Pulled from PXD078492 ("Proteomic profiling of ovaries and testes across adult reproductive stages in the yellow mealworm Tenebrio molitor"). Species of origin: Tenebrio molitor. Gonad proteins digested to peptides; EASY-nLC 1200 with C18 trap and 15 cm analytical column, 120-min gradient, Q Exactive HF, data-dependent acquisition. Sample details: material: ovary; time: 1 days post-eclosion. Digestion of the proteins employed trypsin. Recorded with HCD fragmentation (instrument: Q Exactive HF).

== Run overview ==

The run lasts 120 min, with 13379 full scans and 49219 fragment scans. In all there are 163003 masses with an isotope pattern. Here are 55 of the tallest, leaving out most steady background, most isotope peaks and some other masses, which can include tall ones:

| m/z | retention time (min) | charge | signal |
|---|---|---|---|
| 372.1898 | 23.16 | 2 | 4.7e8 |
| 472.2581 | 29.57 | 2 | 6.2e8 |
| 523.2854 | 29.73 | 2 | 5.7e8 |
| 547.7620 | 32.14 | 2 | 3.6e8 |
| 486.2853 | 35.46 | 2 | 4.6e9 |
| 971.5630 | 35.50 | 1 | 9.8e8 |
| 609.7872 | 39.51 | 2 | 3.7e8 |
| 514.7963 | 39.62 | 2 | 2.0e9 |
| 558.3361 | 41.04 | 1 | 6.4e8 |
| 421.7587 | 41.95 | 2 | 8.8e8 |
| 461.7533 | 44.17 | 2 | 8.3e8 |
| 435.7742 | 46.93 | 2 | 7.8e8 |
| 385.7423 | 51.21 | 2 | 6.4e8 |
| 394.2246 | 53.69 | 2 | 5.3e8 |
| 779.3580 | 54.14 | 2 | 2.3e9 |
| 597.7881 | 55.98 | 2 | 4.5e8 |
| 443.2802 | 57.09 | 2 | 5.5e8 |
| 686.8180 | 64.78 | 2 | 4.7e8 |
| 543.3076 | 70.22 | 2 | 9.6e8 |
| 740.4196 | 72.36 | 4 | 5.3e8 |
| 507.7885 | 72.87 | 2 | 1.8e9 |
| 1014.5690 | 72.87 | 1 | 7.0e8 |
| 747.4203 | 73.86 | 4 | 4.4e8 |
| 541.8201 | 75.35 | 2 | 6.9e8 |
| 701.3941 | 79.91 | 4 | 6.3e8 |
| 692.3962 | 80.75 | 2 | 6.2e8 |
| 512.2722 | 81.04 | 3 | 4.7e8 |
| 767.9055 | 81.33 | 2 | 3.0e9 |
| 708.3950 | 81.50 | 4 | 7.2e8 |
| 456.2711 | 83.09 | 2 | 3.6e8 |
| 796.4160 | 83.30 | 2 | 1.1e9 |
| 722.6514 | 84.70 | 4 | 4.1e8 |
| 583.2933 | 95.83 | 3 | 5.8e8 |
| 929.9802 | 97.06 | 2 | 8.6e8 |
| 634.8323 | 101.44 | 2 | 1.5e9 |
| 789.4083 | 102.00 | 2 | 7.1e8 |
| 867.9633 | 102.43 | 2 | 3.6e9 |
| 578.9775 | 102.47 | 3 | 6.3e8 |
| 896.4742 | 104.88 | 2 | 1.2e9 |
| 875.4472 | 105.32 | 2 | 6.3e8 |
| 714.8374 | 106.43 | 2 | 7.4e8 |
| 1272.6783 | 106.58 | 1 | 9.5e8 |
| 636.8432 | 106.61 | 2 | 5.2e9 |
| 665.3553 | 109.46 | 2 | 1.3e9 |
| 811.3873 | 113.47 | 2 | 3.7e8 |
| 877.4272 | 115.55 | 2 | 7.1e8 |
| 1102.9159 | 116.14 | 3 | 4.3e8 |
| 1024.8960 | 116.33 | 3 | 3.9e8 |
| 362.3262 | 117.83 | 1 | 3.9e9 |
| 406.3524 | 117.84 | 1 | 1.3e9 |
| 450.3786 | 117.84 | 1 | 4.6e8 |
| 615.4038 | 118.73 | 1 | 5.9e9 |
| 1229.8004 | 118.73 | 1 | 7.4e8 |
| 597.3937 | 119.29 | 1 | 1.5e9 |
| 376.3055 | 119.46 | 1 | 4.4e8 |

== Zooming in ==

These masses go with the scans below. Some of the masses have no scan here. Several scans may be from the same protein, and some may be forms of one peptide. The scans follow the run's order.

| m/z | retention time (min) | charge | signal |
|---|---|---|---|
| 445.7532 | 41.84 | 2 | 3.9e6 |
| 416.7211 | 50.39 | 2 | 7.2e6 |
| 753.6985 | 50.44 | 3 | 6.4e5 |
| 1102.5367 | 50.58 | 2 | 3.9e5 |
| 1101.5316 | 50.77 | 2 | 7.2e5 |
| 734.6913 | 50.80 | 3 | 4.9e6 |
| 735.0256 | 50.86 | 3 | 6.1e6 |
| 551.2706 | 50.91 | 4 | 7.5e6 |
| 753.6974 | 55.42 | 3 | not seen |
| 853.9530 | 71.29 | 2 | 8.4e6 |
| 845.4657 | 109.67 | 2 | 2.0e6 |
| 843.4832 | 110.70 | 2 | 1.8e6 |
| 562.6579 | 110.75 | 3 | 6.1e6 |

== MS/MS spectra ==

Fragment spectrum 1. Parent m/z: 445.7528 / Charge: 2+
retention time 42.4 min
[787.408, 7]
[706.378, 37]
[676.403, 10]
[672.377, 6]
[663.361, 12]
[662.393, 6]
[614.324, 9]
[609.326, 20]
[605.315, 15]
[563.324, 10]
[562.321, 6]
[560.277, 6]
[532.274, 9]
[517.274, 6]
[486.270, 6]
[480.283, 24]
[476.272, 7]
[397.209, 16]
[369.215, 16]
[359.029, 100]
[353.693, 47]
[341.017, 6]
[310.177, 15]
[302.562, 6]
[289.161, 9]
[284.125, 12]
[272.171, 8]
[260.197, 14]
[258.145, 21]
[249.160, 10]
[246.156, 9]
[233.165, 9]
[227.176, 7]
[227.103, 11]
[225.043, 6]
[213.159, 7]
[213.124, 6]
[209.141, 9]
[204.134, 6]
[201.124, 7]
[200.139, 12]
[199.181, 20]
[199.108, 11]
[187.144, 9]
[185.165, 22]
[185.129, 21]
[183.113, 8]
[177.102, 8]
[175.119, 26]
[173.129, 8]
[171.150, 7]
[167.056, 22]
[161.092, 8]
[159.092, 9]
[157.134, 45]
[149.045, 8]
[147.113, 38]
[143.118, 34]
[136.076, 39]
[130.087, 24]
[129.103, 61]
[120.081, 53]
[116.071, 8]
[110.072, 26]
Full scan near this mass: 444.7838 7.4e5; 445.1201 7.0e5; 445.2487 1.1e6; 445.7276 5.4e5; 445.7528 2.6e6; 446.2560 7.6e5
Ions assigned: 147.113 is y1+ +K, 310.177 is y2+ +Y, 480.283 is y4+ +GL, 609.326 is y5+ +E, 706.378 is y6+ +P, 353.693 is y6++, 185.129 is b2+ +LA, 129.103 is y1-H2O+, 130.087 is y1-NH3+, 563.324 is b6-H2O+, 157.134 is a2+, 284.125 is internal PEG, 397.209 is internal PEGL, 560.277 is internal PEGLY, 136.076 is immonium Y
Candidates:
  LAPEGLYK (confidence 0.85)
From: Inosine triphosphate pyrophosphatase (GEV33_013836, A0A8J6L7N5)

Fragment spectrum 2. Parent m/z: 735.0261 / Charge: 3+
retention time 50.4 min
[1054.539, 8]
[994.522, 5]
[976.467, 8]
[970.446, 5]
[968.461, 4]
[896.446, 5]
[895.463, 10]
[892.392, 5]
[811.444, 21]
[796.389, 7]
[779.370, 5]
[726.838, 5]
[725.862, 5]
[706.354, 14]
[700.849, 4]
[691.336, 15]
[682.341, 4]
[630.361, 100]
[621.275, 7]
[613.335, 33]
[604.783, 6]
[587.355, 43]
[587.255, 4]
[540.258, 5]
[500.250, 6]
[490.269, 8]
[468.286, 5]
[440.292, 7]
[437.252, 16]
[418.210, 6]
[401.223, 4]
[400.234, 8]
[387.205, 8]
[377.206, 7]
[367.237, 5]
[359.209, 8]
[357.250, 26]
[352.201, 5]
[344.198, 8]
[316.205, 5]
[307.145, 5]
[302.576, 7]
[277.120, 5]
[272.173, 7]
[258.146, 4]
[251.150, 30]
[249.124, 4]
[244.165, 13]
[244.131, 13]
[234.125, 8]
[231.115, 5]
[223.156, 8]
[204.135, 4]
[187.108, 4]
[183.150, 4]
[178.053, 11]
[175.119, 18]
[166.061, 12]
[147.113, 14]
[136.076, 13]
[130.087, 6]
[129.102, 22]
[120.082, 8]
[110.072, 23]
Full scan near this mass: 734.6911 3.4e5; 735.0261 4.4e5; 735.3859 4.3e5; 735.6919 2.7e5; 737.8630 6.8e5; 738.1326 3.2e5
Ions assigned: 147.113 is y1+ +K, 377.206 is y3+ +TE, 540.258 is y4+ +Y, 796.389 is y6+ +QQ, 895.463 is y7+ +V, 994.522 is y8+ +V, 976.467 is y16++, 251.150 is b2+ +LH, 352.201 is b3+ +T, 604.783 is b10++, 129.102 is y1-H2O+, 130.087 is y1-NH3+, 258.146 is y2-H2O+, 779.370 is y6-NH3+, 223.156 is a2+, 110.072 is immonium H, 120.082 is immonium F, 136.076 is immonium Y
Candidates:
  LHTFNTHNDQVVQQYTEK via the M+1 peak (confidence 0.90)
From: Inosine triphosphate pyrophosphatase (GEV33_013836, A0A8J6L7N5)

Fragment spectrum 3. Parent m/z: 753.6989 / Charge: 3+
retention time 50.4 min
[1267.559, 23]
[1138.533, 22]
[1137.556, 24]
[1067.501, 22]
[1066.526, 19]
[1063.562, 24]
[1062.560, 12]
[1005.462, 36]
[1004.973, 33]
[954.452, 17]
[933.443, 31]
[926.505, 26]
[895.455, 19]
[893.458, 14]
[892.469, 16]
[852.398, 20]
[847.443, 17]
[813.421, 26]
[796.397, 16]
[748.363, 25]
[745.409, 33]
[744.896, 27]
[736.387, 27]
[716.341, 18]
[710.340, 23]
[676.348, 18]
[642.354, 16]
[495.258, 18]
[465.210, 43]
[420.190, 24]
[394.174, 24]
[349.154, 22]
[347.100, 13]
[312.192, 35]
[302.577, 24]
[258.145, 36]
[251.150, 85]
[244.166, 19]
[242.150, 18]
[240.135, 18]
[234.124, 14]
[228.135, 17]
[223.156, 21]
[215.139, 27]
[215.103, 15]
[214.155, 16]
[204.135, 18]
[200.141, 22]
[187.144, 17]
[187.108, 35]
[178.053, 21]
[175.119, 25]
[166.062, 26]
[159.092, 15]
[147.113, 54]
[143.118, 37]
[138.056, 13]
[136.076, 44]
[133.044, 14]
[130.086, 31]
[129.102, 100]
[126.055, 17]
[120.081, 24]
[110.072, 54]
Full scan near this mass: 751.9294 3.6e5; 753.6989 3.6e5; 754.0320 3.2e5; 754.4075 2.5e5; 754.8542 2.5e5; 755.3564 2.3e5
Ions assigned: 147.113 is y1+ +K, 895.455 is y7+, 954.452 is y15++, 1004.973 is y16++ +T, 251.150 is b2+ +LH, 129.102 is y1-H2O+, 130.086 is y1-NH3+, 258.145 is y2-H2O+, 1005.462 is b8-NH3+, 933.443 is b15-NH3++, 223.156 is a2+, 420.190 is internal QQY, 110.072 is immonium H, 120.081 is immonium F, 136.076 is immonium Y
Candidates:
  LHTFNTH[Carbamidomethyl]NDQVVQQYTEK (confidence 0.25)
  LHTFNTHND[Carbamidomethyl]QVVQQYTEK (confidence 0.10)
Too few site-determining ions to place the modification firmly.
From: Inosine triphosphate pyrophosphatase (GEV33_013836, A0A8J6L7N5), if the peptide is right

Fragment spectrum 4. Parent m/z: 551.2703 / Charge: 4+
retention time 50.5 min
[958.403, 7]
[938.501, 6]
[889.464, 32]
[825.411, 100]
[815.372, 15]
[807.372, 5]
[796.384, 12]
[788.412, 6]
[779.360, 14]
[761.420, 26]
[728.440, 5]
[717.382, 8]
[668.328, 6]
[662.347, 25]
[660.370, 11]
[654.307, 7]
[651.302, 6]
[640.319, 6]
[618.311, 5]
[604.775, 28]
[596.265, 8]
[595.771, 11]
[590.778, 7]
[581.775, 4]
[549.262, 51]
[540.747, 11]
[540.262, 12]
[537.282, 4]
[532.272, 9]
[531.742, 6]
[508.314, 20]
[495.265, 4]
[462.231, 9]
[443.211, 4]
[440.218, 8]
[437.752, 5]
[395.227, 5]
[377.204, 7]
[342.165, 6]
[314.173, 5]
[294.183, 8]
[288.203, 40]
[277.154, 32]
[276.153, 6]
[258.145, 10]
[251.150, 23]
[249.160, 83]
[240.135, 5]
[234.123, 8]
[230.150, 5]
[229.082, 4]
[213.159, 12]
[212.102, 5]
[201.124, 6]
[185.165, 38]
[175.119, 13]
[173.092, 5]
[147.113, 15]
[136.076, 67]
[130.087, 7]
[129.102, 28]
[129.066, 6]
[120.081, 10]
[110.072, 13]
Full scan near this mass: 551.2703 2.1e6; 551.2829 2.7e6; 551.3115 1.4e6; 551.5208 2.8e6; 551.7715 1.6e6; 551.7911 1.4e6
Ions assigned: 147.113 is y1+ +K, 276.153 is y2+ +E, 377.204 is y3+ +T, 540.262 is y4+ +Y, 668.328 is y5+ +Q, 796.384 is y6+ +Q, 651.302 is y16+++, 251.150 is b2+ +LH, 540.747 is b9++, 604.775 is b10++ +Q, 654.307 is b11++ +V, 129.102 is y1-H2O+, 130.087 is y1-NH3+, 258.145 is y2-H2O+, 779.360 is y6-NH3+, 531.742 is b9-H2O++, 595.771 is b10-H2O++, 596.265 is b10-NH3++, 110.072 is immonium H, 120.081 is immonium F, 136.076 is immonium Y
Candidates:
  LHTFNTHNDQVVQQYTEK (confidence 0.99)
From: Inosine triphosphate pyrophosphatase (GEV33_013836, A0A8J6L7N5)

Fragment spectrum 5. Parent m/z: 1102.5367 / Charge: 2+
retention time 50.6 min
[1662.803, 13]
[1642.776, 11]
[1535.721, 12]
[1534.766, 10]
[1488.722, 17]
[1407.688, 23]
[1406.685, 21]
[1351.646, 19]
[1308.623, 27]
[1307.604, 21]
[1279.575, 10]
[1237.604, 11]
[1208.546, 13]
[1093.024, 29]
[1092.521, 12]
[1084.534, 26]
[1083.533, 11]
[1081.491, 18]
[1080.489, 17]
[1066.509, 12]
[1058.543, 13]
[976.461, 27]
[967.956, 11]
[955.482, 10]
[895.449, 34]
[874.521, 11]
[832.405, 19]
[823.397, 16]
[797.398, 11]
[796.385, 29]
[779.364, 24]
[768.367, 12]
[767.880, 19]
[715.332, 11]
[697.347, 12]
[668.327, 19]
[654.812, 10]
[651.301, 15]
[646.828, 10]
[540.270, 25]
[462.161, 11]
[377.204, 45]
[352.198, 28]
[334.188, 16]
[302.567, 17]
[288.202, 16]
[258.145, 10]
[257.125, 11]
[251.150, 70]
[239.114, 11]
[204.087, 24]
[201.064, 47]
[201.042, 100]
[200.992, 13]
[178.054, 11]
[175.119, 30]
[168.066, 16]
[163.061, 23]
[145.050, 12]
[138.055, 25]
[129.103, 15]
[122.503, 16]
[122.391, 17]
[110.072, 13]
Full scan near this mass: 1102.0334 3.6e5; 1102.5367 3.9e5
Ions assigned: 377.204 is y3+ +TEK, 540.270 is y4+ +Y, 668.327 is y5+ +Q, 796.385 is y6+ +Q, 895.449 is y7+ +V, 1237.604 is y10+ +DQV, 1351.646 is y11+ +N, 1488.722 is y12+ +H, 976.461 is y16++, 251.150 is b2+ +LH, 352.198 is b3+ +T, 1080.489 is b9+, 1208.546 is b10+ +Q, 1307.604 is b11+ +V, 1406.685 is b12+ +V, 767.880 is b13++ +Q, 1662.803 is b14+ +Q, 129.103 is y1-H2O+, 258.145 is y2-H2O+, 651.301 is y5-NH3+, 779.364 is y6-NH3+, 967.956 is y16-NH3++, 334.188 is b3-H2O+, 823.397 is b14-NH3++, 1092.521 is prec-H2O++, 1093.024 is prec-NH3++, 239.114 is internal HT, 257.125 is internal QQ, 110.072 is immonium H, 1081.491 is b9+ isotope, 1407.688 is b12+ isotope
Candidates:
  LHTFNTHNDQVVQQYTEK via the M+2 peak (confidence 0.99)
From: Inosine triphosphate pyrophosphatase (GEV33_013836, A0A8J6L7N5)

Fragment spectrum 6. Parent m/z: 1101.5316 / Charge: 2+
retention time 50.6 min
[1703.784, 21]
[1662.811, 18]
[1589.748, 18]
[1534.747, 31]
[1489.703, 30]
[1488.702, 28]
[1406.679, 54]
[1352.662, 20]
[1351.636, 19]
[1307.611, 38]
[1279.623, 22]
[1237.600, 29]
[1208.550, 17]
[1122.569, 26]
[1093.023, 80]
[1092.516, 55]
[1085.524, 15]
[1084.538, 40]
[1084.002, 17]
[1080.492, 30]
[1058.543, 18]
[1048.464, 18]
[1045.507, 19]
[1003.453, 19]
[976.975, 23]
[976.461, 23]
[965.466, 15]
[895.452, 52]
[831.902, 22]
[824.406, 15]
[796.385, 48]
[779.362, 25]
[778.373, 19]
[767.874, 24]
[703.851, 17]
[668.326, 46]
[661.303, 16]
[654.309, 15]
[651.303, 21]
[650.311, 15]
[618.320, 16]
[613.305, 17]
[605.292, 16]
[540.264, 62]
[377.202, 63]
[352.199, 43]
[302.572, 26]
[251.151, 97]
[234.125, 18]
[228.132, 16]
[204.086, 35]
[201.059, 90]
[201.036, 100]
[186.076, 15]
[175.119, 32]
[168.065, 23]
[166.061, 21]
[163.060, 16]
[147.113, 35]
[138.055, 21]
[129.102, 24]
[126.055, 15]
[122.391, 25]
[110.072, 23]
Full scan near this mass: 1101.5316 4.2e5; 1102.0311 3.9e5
Same neutral mass as scan 4, in a different charge state and at about the same time. Recurring here: that scan's b2+, b11++, y1+, y3+, y4+, y5+ and y6+.
Ions assigned: 147.113 is y1+ +K, 377.202 is y3+ +TE, 540.264 is y4+ +Y, 668.326 is y5+ +Q, 796.385 is y6+ +Q, 895.452 is y7+ +V, 1122.569 is y9+ +QV, 1237.600 is y10+ +D, 1351.636 is y11+ +N, 1488.702 is y12+ +H, 1589.748 is y13+ +T, 1703.784 is y14+ +N, 976.461 is y16++ +TF, 251.151 is b2+ +LH, 352.199 is b3+ +T, 613.305 is b5+ +FN, 965.466 is b8+ +THN, 1080.492 is b9+ +D, 1208.550 is b10+ +Q, 1307.611 is b11+ +V, 654.309 is b11++, 1406.679 is b12+ +V, 703.851 is b12++, 1534.747 is b13+ +Q, 767.874 is b13++, 1662.811 is b14+ +Q, 831.902 is b14++, 129.102 is y1-H2O+, 650.311 is y5-H2O+, 651.303 is y5-NH3+, 778.373 is y6-H2O+, 779.362 is y6-NH3+, 1279.623 is a11+, 1092.516 is prec-H2O++, 1093.023 is prec-NH3++, 228.132 is internal QV, 110.072 is immonium H, 1489.703 is y12+ isotope
Candidates:
  LHTFNTHNDQVVQQYTEK (confidence 0.99)
From: Inosine triphosphate pyrophosphatase (GEV33_013836, A0A8J6L7N5)

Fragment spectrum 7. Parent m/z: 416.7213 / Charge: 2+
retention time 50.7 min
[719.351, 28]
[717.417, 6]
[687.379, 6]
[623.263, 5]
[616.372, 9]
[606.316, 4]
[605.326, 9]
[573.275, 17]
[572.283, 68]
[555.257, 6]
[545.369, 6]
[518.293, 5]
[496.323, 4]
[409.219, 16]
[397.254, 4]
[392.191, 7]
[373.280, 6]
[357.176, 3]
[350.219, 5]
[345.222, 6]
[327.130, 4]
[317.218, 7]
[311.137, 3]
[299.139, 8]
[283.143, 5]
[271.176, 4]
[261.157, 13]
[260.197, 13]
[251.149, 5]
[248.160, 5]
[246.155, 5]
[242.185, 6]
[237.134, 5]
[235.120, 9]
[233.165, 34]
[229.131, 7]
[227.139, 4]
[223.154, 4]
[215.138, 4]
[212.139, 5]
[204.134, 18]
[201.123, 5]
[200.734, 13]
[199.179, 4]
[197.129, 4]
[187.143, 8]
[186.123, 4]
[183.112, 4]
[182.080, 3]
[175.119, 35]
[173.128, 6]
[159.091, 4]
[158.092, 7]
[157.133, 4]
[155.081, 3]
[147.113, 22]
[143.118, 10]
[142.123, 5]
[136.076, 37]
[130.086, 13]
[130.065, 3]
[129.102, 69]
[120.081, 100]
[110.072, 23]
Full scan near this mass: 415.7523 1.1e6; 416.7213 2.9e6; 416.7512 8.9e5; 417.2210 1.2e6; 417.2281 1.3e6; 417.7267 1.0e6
Ions assigned: 147.113 is y1+ +K, 260.197 is y2+ +I, 373.280 is y3+ +I, 717.417 is y7+, 129.102 is y1-H2O+, 130.086 is y1-NH3+, 242.185 is y2-H2O+
Candidates:
  DAGESIIK (confidence 0.40)

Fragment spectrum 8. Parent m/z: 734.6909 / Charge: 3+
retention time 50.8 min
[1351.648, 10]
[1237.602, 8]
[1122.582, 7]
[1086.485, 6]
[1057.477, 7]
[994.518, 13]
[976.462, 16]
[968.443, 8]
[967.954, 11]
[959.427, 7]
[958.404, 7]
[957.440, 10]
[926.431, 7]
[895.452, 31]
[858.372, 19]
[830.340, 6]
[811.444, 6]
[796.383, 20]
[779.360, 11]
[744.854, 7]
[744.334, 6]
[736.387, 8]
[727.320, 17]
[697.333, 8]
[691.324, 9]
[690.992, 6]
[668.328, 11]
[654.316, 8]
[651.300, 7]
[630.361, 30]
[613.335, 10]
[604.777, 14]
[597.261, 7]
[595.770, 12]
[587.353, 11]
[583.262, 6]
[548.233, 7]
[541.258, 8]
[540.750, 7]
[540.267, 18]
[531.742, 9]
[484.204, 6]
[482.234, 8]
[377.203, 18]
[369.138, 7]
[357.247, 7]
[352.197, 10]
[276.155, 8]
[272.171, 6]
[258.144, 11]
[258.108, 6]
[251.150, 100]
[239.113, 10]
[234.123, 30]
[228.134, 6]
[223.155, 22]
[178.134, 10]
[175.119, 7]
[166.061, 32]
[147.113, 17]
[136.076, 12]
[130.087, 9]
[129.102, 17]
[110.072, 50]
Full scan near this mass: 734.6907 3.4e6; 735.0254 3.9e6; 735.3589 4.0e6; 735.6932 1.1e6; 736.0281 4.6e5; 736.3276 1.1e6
The same neutral mass as scan 4, at another charge and at about the same time. The peaks in common include that scan's b10++, b11++, y1+, y2+, y3+, y4+, y5+ and y6+.
Ions assigned: 147.113 is y1+ +K, 276.155 is y2+ +E, 377.203 is y3+ +T, 540.267 is y4+ +Y, 668.328 is y5+ +Q, 796.383 is y6+ +Q, 895.452 is y7+ +V, 994.518 is y8+ +V, 1122.582 is y9+ +Q, 1237.602 is y10+ +D, 1351.648 is y11+ +N, 744.854 is y12++ +H, 976.462 is y16++, 251.150 is b2+ +LH, 352.197 is b3+ +T, 540.750 is b9++, 604.777 is b10++ +Q, 654.316 is b11++ +V, 129.102 is y1-H2O+, 130.087 is y1-NH3+, 258.144 is y2-H2O+, 651.300 is y5-NH3+, 779.360 is y6-NH3+, 967.954 is y16-NH3++, 697.333 is b6-NH3+, 531.742 is b9-H2O++, 595.770 is b10-H2O++, 223.155 is a2+, 228.134 is internal QV, 239.113 is internal HT, 110.072 is immonium H, 136.076 is immonium Y
Candidates:
  LHTFNTHNDQVVQQYTEK (confidence 0.99)
From: Inosine triphosphate pyrophosphatase (GEV33_013836, A0A8J6L7N5)

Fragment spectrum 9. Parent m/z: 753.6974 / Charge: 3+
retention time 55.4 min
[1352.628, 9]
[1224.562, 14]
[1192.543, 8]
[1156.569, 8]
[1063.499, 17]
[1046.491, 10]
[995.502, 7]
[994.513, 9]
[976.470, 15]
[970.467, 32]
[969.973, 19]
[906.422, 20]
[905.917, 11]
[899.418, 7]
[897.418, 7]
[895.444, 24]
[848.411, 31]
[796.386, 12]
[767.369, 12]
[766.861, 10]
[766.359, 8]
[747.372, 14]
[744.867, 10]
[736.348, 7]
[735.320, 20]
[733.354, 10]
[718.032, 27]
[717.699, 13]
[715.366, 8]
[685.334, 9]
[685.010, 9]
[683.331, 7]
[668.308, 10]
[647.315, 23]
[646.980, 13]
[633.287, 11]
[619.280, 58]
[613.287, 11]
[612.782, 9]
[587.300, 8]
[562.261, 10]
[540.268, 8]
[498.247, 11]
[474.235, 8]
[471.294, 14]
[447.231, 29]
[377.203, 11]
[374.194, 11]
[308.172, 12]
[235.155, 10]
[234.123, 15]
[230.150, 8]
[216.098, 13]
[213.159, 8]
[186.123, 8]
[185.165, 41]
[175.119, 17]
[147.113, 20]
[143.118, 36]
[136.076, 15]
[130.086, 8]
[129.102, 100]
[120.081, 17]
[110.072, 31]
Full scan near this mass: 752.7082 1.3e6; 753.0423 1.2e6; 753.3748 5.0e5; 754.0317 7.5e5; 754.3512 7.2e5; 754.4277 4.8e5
Ions assigned: 147.113 is y1+ +K, 377.203 is y3+ +TE, 540.268 is y4+ +Y, 796.386 is y6+ +QQ, 895.444 is y7+ +V, 994.513 is y8+ +V, 744.867 is y12++, 976.470 is y16++, 308.172 is b2+ +LH[Carbamidomethyl], 633.287 is b10++, 129.102 is y1-H2O+, 130.086 is y1-NH3+, 736.348 is y12-NH3++, 110.072 is immonium H, 120.081 is immonium F, 136.076 is immonium Y
Candidates:
  LH[Carbamidomethyl]TFNTHNDQVVQQYTEK (confidence 0.20)
  [Carbamidomethyl]-LHTFNTHNDQVVQQYTEK (confidence 0.15)
Too few site-determining ions to place the modification firmly.
From: Inosine triphosphate pyrophosphatase (GEV33_013836, A0A8J6L7N5), if the peptide is right

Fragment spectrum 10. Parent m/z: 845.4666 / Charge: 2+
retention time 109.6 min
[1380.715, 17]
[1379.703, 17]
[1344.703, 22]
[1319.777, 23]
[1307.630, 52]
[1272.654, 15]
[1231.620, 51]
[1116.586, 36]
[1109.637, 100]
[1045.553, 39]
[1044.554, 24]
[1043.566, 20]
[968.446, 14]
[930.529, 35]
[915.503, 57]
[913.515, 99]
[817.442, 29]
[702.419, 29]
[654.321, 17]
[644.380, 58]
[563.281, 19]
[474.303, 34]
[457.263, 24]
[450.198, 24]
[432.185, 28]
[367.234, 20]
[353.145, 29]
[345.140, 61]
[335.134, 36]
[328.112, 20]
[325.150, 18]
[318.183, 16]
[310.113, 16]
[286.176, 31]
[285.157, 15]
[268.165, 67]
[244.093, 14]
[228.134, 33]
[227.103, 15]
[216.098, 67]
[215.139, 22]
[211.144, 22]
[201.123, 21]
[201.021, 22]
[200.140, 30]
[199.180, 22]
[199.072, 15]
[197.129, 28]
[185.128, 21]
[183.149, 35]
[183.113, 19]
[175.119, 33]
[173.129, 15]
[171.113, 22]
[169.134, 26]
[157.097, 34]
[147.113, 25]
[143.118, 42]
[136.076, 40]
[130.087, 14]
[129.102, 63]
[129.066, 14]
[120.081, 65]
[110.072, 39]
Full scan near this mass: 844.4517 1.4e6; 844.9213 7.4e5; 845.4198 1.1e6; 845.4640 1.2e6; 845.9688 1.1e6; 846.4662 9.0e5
Ions assigned: 147.113 is y1+ +K, 644.380 is y5+, 913.515 is y8+ +PTA, 457.263 is y8++, 1109.637 is y10+ +PV, 1319.777 is y12+ +PL, 129.102 is y1-H2O+, 130.087 is y1-NH3+, 353.145 is b4-H2O+, 450.198 is b5-H2O+, 563.281 is b6-H2O+
Candidates:
  EGPSPLPVPTAPWTLK (confidence 0.90)
From: WH2 domain-containing protein (GEV33_013698, A0A8J6L2D7)

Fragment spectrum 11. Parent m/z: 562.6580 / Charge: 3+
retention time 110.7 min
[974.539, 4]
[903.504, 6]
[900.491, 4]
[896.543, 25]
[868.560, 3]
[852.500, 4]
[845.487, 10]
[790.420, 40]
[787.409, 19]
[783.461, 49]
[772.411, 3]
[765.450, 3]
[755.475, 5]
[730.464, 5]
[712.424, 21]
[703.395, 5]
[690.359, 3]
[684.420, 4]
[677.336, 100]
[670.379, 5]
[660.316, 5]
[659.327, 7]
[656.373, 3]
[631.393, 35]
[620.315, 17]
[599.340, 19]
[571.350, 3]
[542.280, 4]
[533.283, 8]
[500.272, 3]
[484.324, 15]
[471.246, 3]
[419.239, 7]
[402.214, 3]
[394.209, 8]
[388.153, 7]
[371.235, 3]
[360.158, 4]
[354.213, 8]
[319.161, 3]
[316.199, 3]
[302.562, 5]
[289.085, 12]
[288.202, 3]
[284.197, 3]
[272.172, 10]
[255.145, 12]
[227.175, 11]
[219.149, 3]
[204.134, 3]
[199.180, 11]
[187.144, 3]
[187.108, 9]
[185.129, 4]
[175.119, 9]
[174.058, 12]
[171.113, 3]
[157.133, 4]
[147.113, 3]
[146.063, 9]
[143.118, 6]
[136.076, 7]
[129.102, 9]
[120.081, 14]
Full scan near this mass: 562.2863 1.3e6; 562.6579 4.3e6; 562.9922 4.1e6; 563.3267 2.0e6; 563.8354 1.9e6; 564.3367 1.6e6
Ions assigned: 175.119 is y1+ +R, 272.172 is y2+ +P, 419.239 is y3+ +F, 533.283 is y4+ +N, 620.315 is y5+ +S, 677.336 is y6+ +G, 790.420 is y7+ +L, 903.504 is y8+ +I, 974.539 is y9+ +A, 500.272 is b4+, 599.340 is b5+ +V, 712.424 is b6+ +I, 783.461 is b7+ +A, 896.543 is b8+ +I, 255.145 is y2-NH3+, 402.214 is y3-NH3+, 659.327 is y6-H2O+, 660.316 is y6-NH3+, 772.411 is y7-H2O+, 765.450 is b7-H2O+, 143.118 is internal LG-CO, 157.133 is internal IA-CO, 171.113 is internal LG, 185.129 is internal IA, 199.180 is internal IL-CO, 227.175 is internal IL, 284.197 is internal VIA, 471.246 is internal LEEV, 120.081 is immonium F
Candidates:
  KLEEVIAILGSNFPR (confidence 0.99)
From: Inosine triphosphate pyrophosphatase (GEV33_013836, A0A8J6L7N5)

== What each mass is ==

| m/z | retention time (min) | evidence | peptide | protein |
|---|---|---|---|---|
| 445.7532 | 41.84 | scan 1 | LAPEGLYK | Inosine triphosphate pyrophosphatase (A0A8J6L7N5) |
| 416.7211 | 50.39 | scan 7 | DAGESIIK (only a guess) | - |
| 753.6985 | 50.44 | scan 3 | LHTFNTH[Carbamidomethyl]NDQVVQQYTEK (only a guess) | Inosine triphosphate pyrophosphatase (A0A8J6L7N5), if the peptide is right |
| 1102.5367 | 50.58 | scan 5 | LHTFNTHNDQVVQQYTEK via the M+2 peak | Inosine triphosphate pyrophosphatase (A0A8J6L7N5) |
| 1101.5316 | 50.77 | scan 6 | LHTFNTHNDQVVQQYTEK | Inosine triphosphate pyrophosphatase (A0A8J6L7N5) |
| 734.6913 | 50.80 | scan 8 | LHTFNTHNDQVVQQYTEK | Inosine triphosphate pyrophosphatase (A0A8J6L7N5) |
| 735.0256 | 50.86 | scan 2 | LHTFNTHNDQVVQQYTEK via the M+1 peak | Inosine triphosphate pyrophosphatase (A0A8J6L7N5) |
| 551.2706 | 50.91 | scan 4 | LHTFNTHNDQVVQQYTEK | Inosine triphosphate pyrophosphatase (A0A8J6L7N5) |
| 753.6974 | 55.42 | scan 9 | LH[Carbamidomethyl]TFNTHNDQVVQQYTEK (only a guess) | Inosine triphosphate pyrophosphatase (A0A8J6L7N5), if the peptide is right |
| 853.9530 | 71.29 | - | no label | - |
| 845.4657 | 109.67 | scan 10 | EGPSPLPVPTAPWTLK | WH2 domain-containing protein (A0A8J6L2D7) |
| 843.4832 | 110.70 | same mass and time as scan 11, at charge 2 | KLEEVIAILGSNFPR | Inosine triphosphate pyrophosphatase (A0A8J6L7N5) |
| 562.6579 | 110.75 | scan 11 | KLEEVIAILGSNFPR | Inosine triphosphate pyrophosphatase (A0A8J6L7N5) |

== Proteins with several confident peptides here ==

- Scans 1, 2, 4, 5, 6, 8 and 11: 3 peptides of Inosine triphosphate pyrophosphatase (GEV33_013836, A0A8J6L7N5). These scans cover residues 151-168, 855-869 and 931-938 of its 1031 residues. Scans 3 and 9 may belong here too.